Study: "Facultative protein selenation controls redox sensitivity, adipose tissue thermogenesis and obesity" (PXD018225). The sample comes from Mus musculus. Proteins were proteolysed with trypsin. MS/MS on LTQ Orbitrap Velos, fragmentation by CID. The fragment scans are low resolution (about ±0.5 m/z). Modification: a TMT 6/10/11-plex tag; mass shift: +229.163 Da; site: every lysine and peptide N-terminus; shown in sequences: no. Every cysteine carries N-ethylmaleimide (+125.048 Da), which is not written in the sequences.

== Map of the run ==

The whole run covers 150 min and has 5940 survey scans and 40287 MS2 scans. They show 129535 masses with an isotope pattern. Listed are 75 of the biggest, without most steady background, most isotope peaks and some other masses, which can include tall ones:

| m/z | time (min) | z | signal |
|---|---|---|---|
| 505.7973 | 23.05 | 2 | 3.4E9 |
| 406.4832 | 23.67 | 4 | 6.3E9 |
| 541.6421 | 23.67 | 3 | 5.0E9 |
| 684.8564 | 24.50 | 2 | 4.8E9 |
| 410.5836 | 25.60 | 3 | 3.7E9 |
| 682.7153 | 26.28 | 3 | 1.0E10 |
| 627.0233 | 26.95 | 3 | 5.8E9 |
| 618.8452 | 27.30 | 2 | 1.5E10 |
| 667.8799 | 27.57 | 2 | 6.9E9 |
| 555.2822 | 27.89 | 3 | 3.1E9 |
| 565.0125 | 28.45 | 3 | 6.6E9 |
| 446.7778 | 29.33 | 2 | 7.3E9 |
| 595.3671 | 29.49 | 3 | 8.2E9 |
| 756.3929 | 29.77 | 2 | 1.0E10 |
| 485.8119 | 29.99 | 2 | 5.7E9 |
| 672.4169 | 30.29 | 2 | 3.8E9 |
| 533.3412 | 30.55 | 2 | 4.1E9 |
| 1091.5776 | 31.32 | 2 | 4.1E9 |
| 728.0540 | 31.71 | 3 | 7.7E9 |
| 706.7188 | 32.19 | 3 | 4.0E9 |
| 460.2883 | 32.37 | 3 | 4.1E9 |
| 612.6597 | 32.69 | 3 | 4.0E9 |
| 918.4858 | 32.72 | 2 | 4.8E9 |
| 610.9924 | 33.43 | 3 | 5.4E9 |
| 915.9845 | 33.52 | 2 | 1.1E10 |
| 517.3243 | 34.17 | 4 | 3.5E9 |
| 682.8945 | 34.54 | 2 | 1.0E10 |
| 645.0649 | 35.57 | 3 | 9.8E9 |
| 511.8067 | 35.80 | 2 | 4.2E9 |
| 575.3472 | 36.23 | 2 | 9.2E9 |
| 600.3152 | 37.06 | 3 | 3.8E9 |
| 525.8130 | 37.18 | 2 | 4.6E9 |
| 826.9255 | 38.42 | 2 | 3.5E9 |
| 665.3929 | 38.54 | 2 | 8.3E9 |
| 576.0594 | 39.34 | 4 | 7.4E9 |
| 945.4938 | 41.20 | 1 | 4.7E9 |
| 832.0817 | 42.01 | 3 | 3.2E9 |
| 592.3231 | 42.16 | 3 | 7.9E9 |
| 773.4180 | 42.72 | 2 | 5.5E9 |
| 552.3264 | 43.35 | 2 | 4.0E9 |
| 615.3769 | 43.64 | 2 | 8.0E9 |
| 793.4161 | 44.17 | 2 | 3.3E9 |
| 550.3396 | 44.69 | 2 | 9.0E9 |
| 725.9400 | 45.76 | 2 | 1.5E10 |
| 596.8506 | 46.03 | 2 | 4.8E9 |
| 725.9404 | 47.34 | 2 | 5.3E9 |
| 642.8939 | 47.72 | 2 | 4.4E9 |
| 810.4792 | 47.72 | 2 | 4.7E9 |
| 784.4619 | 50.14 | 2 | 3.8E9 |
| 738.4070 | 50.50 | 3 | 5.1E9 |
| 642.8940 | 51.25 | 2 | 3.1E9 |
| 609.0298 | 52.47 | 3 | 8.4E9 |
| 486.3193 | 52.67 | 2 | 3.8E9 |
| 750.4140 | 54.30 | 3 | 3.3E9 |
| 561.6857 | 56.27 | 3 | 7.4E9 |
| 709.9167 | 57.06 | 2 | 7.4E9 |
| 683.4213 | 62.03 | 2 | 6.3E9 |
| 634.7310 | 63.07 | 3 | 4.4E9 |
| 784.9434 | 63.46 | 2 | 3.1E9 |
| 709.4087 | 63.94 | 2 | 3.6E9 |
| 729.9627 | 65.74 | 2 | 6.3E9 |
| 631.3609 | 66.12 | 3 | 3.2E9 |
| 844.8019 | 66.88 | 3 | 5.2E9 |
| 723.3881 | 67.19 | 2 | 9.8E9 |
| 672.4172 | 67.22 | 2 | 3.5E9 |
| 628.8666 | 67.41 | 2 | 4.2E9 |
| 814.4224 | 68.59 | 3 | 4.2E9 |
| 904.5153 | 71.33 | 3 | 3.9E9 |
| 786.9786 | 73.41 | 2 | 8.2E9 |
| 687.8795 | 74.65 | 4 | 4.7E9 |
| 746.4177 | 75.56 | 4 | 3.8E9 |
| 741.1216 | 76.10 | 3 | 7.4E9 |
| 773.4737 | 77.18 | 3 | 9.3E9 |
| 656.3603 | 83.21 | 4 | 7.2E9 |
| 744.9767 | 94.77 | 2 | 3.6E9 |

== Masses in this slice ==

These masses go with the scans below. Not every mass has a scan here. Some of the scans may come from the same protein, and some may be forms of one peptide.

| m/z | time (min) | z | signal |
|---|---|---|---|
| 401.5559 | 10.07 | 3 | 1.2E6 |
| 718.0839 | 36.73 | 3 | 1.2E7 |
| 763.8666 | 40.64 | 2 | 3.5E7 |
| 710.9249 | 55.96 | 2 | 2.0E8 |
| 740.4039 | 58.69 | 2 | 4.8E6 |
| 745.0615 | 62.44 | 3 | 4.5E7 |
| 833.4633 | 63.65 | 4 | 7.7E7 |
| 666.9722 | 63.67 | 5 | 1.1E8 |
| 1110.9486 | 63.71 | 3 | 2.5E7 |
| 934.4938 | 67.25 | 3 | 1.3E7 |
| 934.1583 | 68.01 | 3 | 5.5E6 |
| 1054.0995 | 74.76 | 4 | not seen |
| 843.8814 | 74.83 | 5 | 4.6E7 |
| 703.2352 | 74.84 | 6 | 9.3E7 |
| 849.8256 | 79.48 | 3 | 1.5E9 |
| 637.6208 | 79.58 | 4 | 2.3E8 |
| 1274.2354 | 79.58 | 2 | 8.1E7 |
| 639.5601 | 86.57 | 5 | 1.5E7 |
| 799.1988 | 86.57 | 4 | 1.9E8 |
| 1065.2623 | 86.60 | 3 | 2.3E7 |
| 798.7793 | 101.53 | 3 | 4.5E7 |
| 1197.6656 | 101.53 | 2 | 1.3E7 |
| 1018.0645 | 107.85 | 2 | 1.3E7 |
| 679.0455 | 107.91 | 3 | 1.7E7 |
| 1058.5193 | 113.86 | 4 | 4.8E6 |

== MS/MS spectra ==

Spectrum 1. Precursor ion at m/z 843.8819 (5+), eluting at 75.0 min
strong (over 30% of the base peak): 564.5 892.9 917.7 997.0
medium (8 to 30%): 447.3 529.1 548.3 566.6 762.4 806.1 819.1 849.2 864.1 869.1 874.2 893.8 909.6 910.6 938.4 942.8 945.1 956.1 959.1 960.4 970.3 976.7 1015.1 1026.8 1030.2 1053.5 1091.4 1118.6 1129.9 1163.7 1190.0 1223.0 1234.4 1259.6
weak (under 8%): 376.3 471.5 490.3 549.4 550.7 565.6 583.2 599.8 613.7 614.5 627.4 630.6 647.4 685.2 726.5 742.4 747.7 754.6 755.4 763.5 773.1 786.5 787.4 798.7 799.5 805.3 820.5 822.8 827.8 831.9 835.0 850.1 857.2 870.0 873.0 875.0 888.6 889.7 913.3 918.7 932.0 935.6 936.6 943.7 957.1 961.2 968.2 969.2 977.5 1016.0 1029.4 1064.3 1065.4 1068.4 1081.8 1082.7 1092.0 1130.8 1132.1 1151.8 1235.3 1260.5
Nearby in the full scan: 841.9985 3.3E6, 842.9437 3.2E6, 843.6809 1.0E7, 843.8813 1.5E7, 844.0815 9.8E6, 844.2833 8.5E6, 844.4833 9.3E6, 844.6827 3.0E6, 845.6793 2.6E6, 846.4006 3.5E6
Ions assigned: 376.3 -> y1 +K | 447.3 -> y2 +A | 548.3 -> y3 +T | 647.4 -> y4 +V | 762.4 -> y5 +D | 874.2 -> y13^2 | 909.6 -> y14^2 +A | 945.1 -> y15^2 +A | 1026.8 -> y16^2 +Y | 1259.6 -> y21^2 | 959.1 -> y22^3 +K | 997.0 -> y23^3 +I | 1053.5 -> y25^3 +AV | 1091.4 -> y26^3 +N | 1129.9 -> y27^3 +D | 490.3 -> b2 +IF | 627.4 -> b3 +H | 726.5 -> b4 +V | 529.1 -> b7^2 +TDN | 564.5 -> b8^2 +A | 849.2 -> b11^2 +VIK | 976.7 -> b14^2 +PGT | 1234.4 -> b19^2 | 869.1 -> b20^3 +H | 917.7 -> b21^3 +F | 1118.6 -> b26^3 | 549.4 -> y3 isotope
Call: IFHVTDNAVIKPGTPLYAAHFRPGQYVDVTAK with an M+2 precursor, 98%

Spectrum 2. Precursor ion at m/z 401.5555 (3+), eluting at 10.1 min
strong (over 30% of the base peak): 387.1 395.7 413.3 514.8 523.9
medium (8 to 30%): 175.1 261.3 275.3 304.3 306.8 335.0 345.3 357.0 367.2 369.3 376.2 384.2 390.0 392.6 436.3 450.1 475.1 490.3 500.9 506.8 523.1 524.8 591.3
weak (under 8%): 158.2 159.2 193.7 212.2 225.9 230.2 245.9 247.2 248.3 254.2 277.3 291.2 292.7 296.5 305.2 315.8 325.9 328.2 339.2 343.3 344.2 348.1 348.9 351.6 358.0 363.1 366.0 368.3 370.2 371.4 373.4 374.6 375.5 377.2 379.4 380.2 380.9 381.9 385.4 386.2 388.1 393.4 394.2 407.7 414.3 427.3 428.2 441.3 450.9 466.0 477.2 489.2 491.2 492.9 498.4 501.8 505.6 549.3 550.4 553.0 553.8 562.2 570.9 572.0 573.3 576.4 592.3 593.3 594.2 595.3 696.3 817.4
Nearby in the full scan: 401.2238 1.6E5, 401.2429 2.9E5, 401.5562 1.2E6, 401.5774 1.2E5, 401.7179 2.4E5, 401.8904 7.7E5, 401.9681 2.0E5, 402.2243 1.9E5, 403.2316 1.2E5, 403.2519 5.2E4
Ions assigned: 175.1 -> y1 +R | 304.3 -> y2 +E | 490.3 -> y3 +W | 591.3 -> y4 +T | 817.4 -> y6 +PE | 386.2 -> b1 +R | 306.8 -> b3^2 +PE | 450.1 -> b5^2 +TW | 514.8 -> b6^2 +E | 395.7 -> parent-H2O^3 | 491.2 -> y3 isotope | 592.3 -> y4 isotope
Call: RPETWER, 90%

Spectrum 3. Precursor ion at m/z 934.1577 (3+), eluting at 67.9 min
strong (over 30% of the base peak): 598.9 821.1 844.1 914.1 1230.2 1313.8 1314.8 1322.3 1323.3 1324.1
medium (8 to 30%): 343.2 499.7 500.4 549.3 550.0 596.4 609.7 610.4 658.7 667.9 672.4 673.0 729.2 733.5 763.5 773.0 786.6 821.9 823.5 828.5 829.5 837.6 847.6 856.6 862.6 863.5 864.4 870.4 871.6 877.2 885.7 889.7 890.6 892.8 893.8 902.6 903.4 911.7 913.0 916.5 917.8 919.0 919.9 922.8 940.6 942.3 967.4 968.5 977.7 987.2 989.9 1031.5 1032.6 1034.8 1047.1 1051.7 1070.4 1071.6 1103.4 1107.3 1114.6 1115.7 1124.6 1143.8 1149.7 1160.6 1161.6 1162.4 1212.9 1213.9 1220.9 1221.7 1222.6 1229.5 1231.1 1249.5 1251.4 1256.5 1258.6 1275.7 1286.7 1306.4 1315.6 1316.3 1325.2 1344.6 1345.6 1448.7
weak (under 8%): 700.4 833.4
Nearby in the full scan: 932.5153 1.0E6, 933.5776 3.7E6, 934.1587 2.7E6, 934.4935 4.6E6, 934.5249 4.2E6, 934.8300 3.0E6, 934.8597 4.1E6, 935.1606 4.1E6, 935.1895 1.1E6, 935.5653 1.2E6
Ions assigned: 733.5 -> y4 | 847.6 -> y5 +N | 1031.5 -> y7 +LA | 1160.6 -> y8 +E | 1275.7 -> y9 +D | 773.0 -> y11^2 +LR | 987.2 -> y14^2 +NQW | 1051.7 -> y15^2 +E | 1115.7 -> y16^2 +Q | 1229.5 -> y17^2 +C | 343.2 -> b1 +L | 828.5 -> b4 +CQE | 1070.4 -> b6 +NQ | 1256.5 -> b7 +W | 763.5 -> b9^2 +LR | 821.1 -> b10^2 +D | 885.7 -> b11^2 +E | 977.7 -> b13^2 +LA | 1034.8 -> b14^2 +N | 829.5 -> y5-H2O | 942.3 -> b12^2 or b5
Call: LCQENQWLRDELANTQQK, 99%

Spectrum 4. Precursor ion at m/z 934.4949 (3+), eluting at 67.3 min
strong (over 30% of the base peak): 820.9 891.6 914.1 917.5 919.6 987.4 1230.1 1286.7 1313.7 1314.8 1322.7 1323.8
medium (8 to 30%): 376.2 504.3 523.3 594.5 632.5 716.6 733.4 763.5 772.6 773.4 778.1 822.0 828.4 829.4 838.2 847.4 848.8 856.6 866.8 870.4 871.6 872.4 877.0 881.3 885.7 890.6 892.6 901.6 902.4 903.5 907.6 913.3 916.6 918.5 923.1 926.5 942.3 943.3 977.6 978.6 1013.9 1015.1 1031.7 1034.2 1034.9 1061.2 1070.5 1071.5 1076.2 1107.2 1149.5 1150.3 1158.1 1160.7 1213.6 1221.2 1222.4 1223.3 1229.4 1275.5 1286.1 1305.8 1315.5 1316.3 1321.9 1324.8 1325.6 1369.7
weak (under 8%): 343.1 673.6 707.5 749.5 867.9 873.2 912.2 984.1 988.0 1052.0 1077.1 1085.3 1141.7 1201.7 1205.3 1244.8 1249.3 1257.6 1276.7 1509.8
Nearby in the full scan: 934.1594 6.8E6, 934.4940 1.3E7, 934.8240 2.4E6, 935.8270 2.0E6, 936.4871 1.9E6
Ions assigned: 376.2 -> y1 +K | 504.3 -> y2 +Q | 632.5 -> y3 +Q | 733.4 -> y4 +T | 847.4 -> y5 +N | 1031.7 -> y7 +LA | 1160.7 -> y8 +E | 716.6 -> y10^2 +RD | 987.4 -> y14^2 | 1052.0 -> y15^2 +E | 1230.1 -> y17^2 +CQ | 343.1 -> b1 +L | 828.4 -> b4 +CQE | 1070.5 -> b6 +NQ | 1369.7 -> b8 +WL | 763.5 -> b9^2 +R | 820.9 -> b10^2 +D | 885.7 -> b11^2 +E | 977.6 -> b13^2 +LA | 1034.9 -> b14^2 +N | 1085.3 -> b15^2 +T | 1213.6 -> b17^2 +QQ | 1257.6 -> y9-H2O | 707.5 -> y10-H2O^2 | 1076.2 -> b15-H2O^2 | 942.3 -> b12^2 or b5 | 829.4 -> b4 isotope
Call: LCQENQWLRDELANTQQK with an M+1 precursor, 75%; alternatively LCQEN[Deamidated]QWLRDELANTQQK, 15%; alternatively LCQENQWLRDELAN[Deamidated]TQQK, 5%

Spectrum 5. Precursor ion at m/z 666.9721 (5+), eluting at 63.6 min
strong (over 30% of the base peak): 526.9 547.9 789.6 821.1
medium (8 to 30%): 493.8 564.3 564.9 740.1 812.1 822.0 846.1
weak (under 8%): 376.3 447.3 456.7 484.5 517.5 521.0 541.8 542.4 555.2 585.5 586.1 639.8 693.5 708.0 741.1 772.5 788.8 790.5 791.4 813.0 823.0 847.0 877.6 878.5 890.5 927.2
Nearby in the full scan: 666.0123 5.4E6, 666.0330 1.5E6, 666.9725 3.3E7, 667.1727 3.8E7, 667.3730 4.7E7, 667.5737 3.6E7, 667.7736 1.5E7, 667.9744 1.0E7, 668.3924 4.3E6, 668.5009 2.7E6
Ions assigned: 821.1 -> y12^2 | 547.9 -> y12^3 | 877.6 -> y13^2 +L | 585.5 -> y13^3 | 740.1 -> b8^2 | 789.6 -> b9^2 +V | 846.1 -> b10^2 +L | 812.1 -> y12-H2O^2
Call: HKLVCEGQVLPEMEIHLQTDAK, 90%

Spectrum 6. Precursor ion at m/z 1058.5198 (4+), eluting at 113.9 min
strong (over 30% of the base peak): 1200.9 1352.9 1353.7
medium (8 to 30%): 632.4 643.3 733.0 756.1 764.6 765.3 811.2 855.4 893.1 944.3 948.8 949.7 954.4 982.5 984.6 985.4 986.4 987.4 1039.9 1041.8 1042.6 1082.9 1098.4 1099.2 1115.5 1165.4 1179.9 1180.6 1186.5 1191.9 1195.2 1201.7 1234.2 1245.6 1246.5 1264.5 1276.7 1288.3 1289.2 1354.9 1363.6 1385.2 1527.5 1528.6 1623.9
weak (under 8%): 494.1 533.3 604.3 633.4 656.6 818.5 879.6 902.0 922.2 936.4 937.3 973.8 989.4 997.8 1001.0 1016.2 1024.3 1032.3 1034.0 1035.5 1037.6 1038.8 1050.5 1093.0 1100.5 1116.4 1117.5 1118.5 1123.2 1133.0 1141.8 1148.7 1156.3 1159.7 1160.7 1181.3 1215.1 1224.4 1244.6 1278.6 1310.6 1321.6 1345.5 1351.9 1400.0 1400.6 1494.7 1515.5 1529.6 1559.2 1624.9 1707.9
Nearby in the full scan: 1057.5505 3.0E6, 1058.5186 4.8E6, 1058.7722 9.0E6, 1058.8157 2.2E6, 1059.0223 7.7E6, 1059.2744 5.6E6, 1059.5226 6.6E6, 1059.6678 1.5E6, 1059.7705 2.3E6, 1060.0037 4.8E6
Ions assigned: 533.3 -> y4 | 632.4 -> y5 +V | 818.5 -> y6 +W | 986.4 -> y8 +PA | 1115.5 -> y9 +E | 1244.6 -> y10 +E | 1527.5 -> y13 +PGE | 764.6 -> y13^2 | 811.2 -> b10^2 | 984.6 -> b13^2 +YIA | 1180.6 -> b16^2 +DLY | 1288.3 -> b18^2 +SE | 1352.9 -> b19^2 +E | 633.4 -> y5 isotope | 987.4 -> y8 isotope | 1116.4 -> y9 isotope
Call: NKDGYVQVEEYIADLYSEEPGEEEPAWVQTER, 99%

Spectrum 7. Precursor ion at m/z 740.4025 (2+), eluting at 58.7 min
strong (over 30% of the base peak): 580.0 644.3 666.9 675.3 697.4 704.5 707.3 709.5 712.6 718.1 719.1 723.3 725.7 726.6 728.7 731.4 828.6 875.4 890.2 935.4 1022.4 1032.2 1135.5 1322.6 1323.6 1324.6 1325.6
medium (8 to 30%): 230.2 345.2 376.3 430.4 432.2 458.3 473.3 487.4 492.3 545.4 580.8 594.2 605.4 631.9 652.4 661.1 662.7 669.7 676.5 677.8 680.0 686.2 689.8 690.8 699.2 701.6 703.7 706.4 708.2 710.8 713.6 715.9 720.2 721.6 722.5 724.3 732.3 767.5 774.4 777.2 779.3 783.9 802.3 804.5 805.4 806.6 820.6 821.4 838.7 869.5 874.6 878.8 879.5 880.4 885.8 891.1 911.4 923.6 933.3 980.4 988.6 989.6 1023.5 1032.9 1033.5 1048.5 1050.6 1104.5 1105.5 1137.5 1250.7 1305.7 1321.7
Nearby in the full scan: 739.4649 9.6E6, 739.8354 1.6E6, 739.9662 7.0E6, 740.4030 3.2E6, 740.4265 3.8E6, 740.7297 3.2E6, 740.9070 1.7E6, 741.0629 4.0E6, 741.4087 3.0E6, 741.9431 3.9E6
Ions assigned: 376.3 -> y1 +K | 675.3 -> y3 +CA | 804.5 -> y4 +E | 875.4 -> y5 +A | 1022.4 -> y6 +F | 1135.5 -> y7 +L | 345.2 -> b1 +D | 458.3 -> b2 +L | 605.4 -> b3 +F | 1033.5 -> b6 +AEC | 1104.5 -> b7 +A | 430.4 -> a2 or y2-NH3 | 731.4 -> parent-H2O^2 | 1023.5 -> y6 isotope
Call: DLFAECAK, 90%

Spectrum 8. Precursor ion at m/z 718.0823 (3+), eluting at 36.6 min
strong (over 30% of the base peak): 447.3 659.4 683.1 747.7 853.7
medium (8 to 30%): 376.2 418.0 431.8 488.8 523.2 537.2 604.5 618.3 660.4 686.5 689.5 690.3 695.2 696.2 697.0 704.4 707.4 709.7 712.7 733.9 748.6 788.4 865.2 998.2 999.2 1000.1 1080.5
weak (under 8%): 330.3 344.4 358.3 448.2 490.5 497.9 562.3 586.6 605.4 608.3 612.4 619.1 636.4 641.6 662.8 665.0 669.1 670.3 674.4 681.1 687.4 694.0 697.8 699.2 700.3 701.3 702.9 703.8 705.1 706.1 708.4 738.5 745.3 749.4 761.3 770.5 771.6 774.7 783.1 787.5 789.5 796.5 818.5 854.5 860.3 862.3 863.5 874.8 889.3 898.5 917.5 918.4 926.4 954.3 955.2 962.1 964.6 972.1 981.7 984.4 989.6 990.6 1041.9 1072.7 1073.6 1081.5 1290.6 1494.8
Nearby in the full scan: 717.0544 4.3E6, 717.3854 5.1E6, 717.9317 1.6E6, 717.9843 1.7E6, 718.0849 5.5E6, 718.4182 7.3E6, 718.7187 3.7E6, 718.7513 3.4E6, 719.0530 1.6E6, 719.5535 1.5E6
Ions assigned: 376.2 -> y1 +K | 447.3 -> y2 +A | 562.3 -> y3 +D | 659.4 -> y4 +P | 788.4 -> y5 +E | 917.5 -> y6 +E | 1080.5 -> y7 +Y | 1290.6 -> y9 +PL | 431.8 -> b3^2 +KQF | 1072.7 -> b5 +PL | 537.2 -> b5^2 | 618.3 -> b6^2 +Y | 683.1 -> b7^2 +E | 747.7 -> b8^2 +E | 853.7 -> b10^2 +PD | 770.5 -> y5-H2O | 448.2 -> y2 isotope | 660.4 -> y4 isotope | 789.5 -> y5 isotope | 918.4 -> y6 isotope | 1073.6 -> b5 isotope | 1081.5 -> y7 isotope
Call: KQFPLYEEPDAK, 99%

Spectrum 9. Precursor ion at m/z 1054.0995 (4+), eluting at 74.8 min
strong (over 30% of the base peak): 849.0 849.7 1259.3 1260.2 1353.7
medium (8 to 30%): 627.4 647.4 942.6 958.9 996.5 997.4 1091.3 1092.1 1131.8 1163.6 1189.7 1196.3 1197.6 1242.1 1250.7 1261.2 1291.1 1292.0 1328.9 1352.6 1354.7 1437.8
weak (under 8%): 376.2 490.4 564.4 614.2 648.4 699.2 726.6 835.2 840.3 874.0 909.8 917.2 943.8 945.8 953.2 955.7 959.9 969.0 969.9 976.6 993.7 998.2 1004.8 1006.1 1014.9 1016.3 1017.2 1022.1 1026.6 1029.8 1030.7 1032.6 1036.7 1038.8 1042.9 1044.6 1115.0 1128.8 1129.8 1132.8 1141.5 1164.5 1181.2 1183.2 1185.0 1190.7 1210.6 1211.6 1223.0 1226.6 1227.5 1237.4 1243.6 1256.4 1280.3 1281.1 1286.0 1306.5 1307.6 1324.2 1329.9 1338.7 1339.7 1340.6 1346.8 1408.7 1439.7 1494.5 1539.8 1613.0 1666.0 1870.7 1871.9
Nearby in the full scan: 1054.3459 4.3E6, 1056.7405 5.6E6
Ions assigned: 376.2 -> y1 +K | 647.4 -> y4 +VTA | 1026.6 -> y16^2 | 1131.8 -> y18^2 +PL | 1259.3 -> y21^2 +PGT | 1437.8 -> y22^2 +K | 958.9 -> y22^3 | 1091.3 -> y26^3 | 1196.3 -> y29^3 +VTD | 1242.1 -> y30^3 +H | 1291.1 -> y31^3 +F | 490.4 -> b2 +IF | 627.4 -> b3 +H | 726.6 -> b4 +V | 942.6 -> b6 +TD | 1226.6 -> b9 +NAV | 1339.7 -> b10 +I | 849.0 -> b11^2 +K | 1163.6 -> y28^3 or b17^2 | 1189.7 -> b18-H2O^2 or b28^3 | 648.4 -> y4 isotope | 943.8 -> b6 isotope | 1227.5 -> b9 isotope | 1340.6 -> b10 isotope
Call: IFHVTDNAVIKPGTPLYAAHFRPGQYVDVTAK, 99%

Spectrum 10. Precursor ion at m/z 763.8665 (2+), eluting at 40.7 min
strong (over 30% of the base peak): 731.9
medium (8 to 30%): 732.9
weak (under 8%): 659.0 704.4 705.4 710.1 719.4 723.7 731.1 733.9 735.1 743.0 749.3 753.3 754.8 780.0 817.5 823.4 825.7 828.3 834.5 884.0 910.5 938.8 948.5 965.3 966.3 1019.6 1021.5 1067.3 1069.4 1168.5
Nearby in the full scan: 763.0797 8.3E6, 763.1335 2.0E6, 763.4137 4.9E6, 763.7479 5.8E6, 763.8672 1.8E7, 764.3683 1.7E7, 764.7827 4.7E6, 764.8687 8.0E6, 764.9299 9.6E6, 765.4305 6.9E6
Ions assigned: 823.4 -> y6 | 704.4 -> b4 | 1019.6 -> b7 +LMA | 754.8 -> parent-H2O^2 | 705.4 -> b4 isotope
Call: ETEDLMAWM[Oxidation]R, 90%

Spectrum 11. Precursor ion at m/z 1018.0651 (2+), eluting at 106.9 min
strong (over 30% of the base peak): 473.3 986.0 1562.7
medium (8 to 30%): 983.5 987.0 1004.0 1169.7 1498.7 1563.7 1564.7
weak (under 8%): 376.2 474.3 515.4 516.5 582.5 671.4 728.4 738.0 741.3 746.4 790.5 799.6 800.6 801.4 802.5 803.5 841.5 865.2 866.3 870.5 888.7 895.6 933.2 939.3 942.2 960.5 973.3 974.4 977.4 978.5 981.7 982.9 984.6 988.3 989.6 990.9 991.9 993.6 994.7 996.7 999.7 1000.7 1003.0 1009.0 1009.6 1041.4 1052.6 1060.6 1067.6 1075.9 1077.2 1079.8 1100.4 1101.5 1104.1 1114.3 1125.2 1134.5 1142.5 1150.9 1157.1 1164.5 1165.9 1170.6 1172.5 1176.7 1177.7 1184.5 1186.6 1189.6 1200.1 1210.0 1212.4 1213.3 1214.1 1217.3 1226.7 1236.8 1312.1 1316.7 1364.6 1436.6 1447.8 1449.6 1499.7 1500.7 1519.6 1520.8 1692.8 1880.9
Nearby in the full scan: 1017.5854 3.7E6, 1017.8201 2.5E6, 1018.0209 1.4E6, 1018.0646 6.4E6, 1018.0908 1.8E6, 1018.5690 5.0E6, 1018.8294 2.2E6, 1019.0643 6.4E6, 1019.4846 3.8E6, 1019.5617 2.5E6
Ions assigned: 376.2 -> y1 +K | 473.3 -> y2 +P | 866.3 -> y5 +M[Oxidation]MD | 1052.6 -> y6 +W | 1364.6 -> y9 +QAI | 1692.8 -> y12 +NTL | 671.4 -> b4 | 799.6 -> b5 +Q | 870.5 -> b6 +A | 983.5 -> b7 +I | 1169.7 -> b8 +W | 1316.7 -> b9 +M[Oxidation] | 1447.8 -> b10 +M | 1562.7 -> b11 +D | 474.3 -> y2 isotope | 800.6 -> b5 isotope | 984.6 -> b7 isotope | 1170.6 -> b8 isotope | 1563.7 -> b11 isotope
Call: INTLQAIWM[Oxidation]MDPK, 95%; alternatively INTLQAIWMM[Oxidation]DPK, 5%

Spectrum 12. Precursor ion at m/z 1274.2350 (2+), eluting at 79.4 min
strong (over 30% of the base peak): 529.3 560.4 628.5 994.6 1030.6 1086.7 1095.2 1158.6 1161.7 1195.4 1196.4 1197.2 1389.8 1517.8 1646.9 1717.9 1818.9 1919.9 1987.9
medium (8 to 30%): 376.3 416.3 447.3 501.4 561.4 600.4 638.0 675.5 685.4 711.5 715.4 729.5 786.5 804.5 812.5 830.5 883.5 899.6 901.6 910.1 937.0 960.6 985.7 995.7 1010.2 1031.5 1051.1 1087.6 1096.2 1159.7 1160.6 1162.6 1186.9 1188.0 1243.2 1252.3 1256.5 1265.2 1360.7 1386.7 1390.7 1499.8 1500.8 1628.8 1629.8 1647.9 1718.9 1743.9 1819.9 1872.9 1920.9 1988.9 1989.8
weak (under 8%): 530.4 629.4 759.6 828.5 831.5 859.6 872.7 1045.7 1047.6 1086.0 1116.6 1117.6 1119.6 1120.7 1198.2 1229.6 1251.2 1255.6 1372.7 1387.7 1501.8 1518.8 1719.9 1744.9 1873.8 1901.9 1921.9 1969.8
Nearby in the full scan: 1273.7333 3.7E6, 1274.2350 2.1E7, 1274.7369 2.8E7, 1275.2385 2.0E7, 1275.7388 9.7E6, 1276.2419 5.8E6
Ions assigned: 376.3 -> y1 +K | 447.3 -> y2 +A | 560.4 -> y3 +I | 675.5 -> y4 +D | 804.5 -> y5 +E | 1161.7 -> y6 +K | 1389.8 -> y8 +DI | 1517.8 -> y9 +Q | 759.6 -> y9^2 | 1646.9 -> y10 +E | 1717.9 -> y11 +A | 859.6 -> y11^2 | 1818.9 -> y12 +T | 910.1 -> y12^2 | 1919.9 -> y13 +T | 960.6 -> y13^2 | 1010.2 -> y14^2 +V | 1095.2 -> y16^2 +GI | 416.3 -> b2 +EG | 529.3 -> b3 +I | 628.5 -> b4 +V | 729.5 -> b5 +T | 830.5 -> b6 +T | 901.6 -> b7 +A | 1030.6 -> b8 +E | 1158.6 -> b9 +Q | 1386.7 -> b11 +DI | 1743.9 -> b12 +K | 1872.9 -> b13 +E | 937.0 -> b13^2 | 1987.9 -> b14 +D | 994.6 -> b14^2 | 1051.1 -> b15^2 +I | 1086.7 -> b16^2 +A | 786.5 -> y5-H2O | 1372.7 -> y8-NH3 | 1499.8 -> y9-H2O | 1500.8 -> y9-NH3 | 1628.8 -> y10-H2O | 1901.9 -> y13-H2O | 1086.0 -> y16-H2O^2 | 711.5 -> b5-H2O | 812.5 -> b6-H2O | 883.5 -> b7-H2O | 1255.6 -> b10-H2O | 1256.5 -> b10-NH3 | 1969.8 -> b14-H2O | 501.4 -> a3 | 600.4 -> a4 | 1265.2 -> parent-H2O^2 | 530.4 -> b3 isotope | 561.4 -> y3 isotope | 629.4 -> b4 isotope | 831.5 -> b6 isotope | 1031.5 -> b8 isotope | 1159.7 -> b9 isotope | 1162.6 -> y6 isotope | 1387.7 -> b11 isotope | 1390.7 -> y8 isotope | 1501.8 -> y9-NH3 isotope | 1518.8 -> y9 isotope | 1629.8 -> y10-H2O isotope | 1647.9 -> y10 isotope | 1718.9 -> y11 isotope | 1744.9 -> b12 isotope | 1819.9 -> y12 isotope | 1873.8 -> b13 isotope | 1920.9 -> y13 isotope | 1988.9 -> b14 isotope
Call: EGIVTTAEQDIKEDIAK, 99%

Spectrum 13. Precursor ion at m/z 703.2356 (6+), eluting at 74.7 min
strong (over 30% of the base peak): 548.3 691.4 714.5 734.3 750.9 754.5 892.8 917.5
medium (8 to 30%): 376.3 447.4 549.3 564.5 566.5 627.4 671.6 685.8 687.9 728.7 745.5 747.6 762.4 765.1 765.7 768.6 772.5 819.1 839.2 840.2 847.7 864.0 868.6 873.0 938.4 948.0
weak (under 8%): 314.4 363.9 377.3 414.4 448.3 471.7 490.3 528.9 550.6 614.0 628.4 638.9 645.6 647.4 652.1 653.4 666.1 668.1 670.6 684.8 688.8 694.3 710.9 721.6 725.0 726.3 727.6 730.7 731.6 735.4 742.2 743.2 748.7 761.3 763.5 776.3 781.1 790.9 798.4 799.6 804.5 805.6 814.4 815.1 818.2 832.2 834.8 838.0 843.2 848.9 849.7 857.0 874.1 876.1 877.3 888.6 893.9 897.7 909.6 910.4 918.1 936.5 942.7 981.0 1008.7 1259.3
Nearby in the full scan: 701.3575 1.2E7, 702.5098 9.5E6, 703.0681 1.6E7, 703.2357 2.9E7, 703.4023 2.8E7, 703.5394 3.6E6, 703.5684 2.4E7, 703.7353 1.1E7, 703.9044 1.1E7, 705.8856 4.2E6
Ions assigned: 376.3 -> y1 +K | 447.4 -> y2 +A | 548.3 -> y3 +T | 647.4 -> y4 +V | 762.4 -> y5 +D | 1259.3 -> y21^2 | 490.3 -> b2 +IF | 627.4 -> b3 +H | 564.5 -> b8^2 | 377.3 -> y1 isotope | 448.3 -> y2 isotope | 549.3 -> y3 isotope | 628.4 -> b3 isotope | 763.5 -> y5 isotope
Call: IFHVTDNAVIKPGTPLYAAHFRPGQYVDVTAK with an M+1 precursor, 98%

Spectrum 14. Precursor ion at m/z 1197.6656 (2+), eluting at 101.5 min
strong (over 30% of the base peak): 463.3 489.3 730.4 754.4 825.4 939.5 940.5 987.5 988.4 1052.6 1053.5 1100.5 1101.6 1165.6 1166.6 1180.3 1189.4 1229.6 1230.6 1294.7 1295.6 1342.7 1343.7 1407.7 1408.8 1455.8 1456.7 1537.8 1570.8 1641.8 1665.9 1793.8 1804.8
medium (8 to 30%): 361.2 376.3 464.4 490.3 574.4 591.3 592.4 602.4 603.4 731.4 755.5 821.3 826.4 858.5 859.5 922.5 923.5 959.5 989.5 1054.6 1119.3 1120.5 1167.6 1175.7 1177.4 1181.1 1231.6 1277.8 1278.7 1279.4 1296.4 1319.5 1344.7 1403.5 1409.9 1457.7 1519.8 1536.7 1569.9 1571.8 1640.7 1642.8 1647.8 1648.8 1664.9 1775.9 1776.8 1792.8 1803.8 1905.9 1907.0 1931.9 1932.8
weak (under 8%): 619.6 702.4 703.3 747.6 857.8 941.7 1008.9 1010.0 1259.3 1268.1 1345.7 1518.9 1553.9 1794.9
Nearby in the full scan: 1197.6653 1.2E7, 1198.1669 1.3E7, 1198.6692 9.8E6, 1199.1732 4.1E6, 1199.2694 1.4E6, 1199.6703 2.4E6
Ions assigned: 376.3 -> y1 +K | 463.3 -> y2 +S | 591.3 -> y3 +Q | 754.4 -> y4 +Y | 825.4 -> y5 +A | 939.5 -> y6 +N | 1052.6 -> y7 +L | 1165.6 -> y8 +L | 1294.7 -> y9 +E | 1407.7 -> y10 +L | 1536.7 -> y11 +E | 1664.9 -> y12 +Q | 1792.8 -> y13 +Q | 1905.9 -> y14 +L | 361.2 -> b1 +M | 489.3 -> b2 +Q | 602.4 -> b3 +L | 730.4 -> b4 +Q | 858.5 -> b5 +Q | 987.5 -> b6 +E | 1100.5 -> b7 +L | 1229.6 -> b8 +E | 1342.7 -> b9 +L | 1455.8 -> b10 +L | 1569.9 -> b11 +N | 1640.7 -> b12 +A | 1803.8 -> b13 +Y | 1931.9 -> b14 +Q | 1518.9 -> y11-H2O | 1519.8 -> y11-NH3 | 1775.9 -> y13-NH3 | 702.4 -> a4 | 959.5 -> a6 | 574.4 -> a3 or y8-H2O^2 | 464.4 -> y2 isotope | 490.3 -> b2 isotope | 603.4 -> b3 isotope | 731.4 -> b4 isotope | 755.5 -> y4 isotope | 826.4 -> y5 isotope | 940.5 -> y6 isotope | 1166.6 -> y8 isotope | 1230.6 -> b8 isotope
Call: MQLQQELELLNAYQSK, 99%

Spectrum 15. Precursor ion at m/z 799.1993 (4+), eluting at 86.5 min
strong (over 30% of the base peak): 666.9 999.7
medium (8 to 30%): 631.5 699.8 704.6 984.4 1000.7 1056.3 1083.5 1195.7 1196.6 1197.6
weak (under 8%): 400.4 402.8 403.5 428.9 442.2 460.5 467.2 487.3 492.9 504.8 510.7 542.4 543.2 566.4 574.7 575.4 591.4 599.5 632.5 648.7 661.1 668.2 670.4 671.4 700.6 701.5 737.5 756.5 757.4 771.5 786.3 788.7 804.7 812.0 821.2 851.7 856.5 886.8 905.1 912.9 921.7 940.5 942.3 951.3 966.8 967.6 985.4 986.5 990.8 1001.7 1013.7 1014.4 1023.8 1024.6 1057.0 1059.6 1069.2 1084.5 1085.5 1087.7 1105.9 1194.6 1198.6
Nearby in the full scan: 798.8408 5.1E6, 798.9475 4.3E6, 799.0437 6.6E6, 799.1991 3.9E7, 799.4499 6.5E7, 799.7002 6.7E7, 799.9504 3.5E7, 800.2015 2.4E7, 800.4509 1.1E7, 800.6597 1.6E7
Ions assigned: 402.8 -> y3^2 +AKK | 510.7 -> y5^2 +TD | 631.5 -> y7^2 +LQ | 699.8 -> y8^2 +H | 756.5 -> y9^2 +I | 821.2 -> y10^2 +E | 886.8 -> y11^2 +M | 999.7 -> y13^2 +PE | 666.9 -> y13^3 | 1056.3 -> y14^2 +L | 704.6 -> y14^3 | 1105.9 -> y15^2 +V | 442.2 -> b2 +LV | 670.4 -> b3 +C | 984.4 -> b6 +EGQ | 1083.5 -> b7 +V | 1196.6 -> b8 +L | 1023.8 -> b15^2 | 1195.7 -> b18^2 +QTD | 671.4 -> b3 isotope | 985.4 -> b6 isotope | 1084.5 -> b7 isotope | 1197.6 -> b8 isotope
Call: LVCEGQVLPEMEIHLQTDAKK, 99%

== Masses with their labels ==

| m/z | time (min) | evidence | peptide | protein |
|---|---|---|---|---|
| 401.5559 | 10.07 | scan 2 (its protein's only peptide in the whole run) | RPETWER | Tep1 (rests on one peptide) |
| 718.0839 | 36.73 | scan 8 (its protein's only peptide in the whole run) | KQFPLYEEPDAK | Akap8 (rests on one peptide) |
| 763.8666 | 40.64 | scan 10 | ETEDLMAWM[Oxidation]R | Trap1 |
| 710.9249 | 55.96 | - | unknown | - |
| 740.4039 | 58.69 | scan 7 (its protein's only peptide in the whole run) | DLFAECAK | Gtf2h1 (rests on one peptide) |
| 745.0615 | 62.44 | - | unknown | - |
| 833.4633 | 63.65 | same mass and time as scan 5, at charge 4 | HKLVCEGQVLPEMEIHLQTDAK | Trap1 |
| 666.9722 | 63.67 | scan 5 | HKLVCEGQVLPEMEIHLQTDAK | Trap1 |
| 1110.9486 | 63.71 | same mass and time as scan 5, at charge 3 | HKLVCEGQVLPEMEIHLQTDAK | Trap1 |
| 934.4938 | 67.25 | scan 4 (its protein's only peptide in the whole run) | LCQENQWLRDELANTQQK with an M+1 precursor (uncertain) | Klc1 (rests on one peptide) |
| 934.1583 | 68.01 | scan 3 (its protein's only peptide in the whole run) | LCQENQWLRDELANTQQK | Klc1 (rests on one peptide) |
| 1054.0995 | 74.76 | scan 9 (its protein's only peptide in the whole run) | IFHVTDNAVIKPGTPLYAAHFRPGQYVDVTAK | Mrpl3 (rests on one peptide) |
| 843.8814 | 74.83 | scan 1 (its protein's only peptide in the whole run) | IFHVTDNAVIKPGTPLYAAHFRPGQYVDVTAK with an M+2 precursor | Mrpl3 (rests on one peptide) |
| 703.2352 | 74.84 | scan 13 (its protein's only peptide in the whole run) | IFHVTDNAVIKPGTPLYAAHFRPGQYVDVTAK with an M+1 precursor | Mrpl3 (rests on one peptide) |
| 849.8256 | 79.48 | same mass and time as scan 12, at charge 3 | EGIVTTAEQDIKEDIAK | Trap1 |
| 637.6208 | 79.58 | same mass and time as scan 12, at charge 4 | EGIVTTAEQDIKEDIAK | Trap1 |
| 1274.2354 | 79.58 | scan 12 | EGIVTTAEQDIKEDIAK | Trap1 |
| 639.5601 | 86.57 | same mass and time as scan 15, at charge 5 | LVCEGQVLPEMEIHLQTDAKK | Trap1 |
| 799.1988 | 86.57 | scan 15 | LVCEGQVLPEMEIHLQTDAKK | Trap1 |
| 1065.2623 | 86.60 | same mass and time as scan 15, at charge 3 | LVCEGQVLPEMEIHLQTDAKK | Trap1 |
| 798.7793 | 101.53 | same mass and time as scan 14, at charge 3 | MQLQQELELLNAYQSK | Taok1 |
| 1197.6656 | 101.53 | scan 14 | MQLQQELELLNAYQSK | Taok1 |
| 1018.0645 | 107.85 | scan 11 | INTLQAIWM[Oxidation]MDPK (site uncertain) | Trap1 |
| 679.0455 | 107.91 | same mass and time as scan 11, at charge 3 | INTLQAIWM[Oxidation]MDPK (site uncertain) | Trap1 |
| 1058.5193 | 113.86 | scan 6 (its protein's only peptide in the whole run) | NKDGYVQVEEYIADLYSEEPGEEEPAWVQTER | Rcn3 (rests on one peptide) |

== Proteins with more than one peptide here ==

- Scans 5, 10, 11, 12 and 15: 5 peptides of Heat shock protein 75 kDa, mitochondrial (Trap1, Q9CQN1). These scans cover residues 131-153, 294-306, 452-468 and 580-589 of its 706 residues.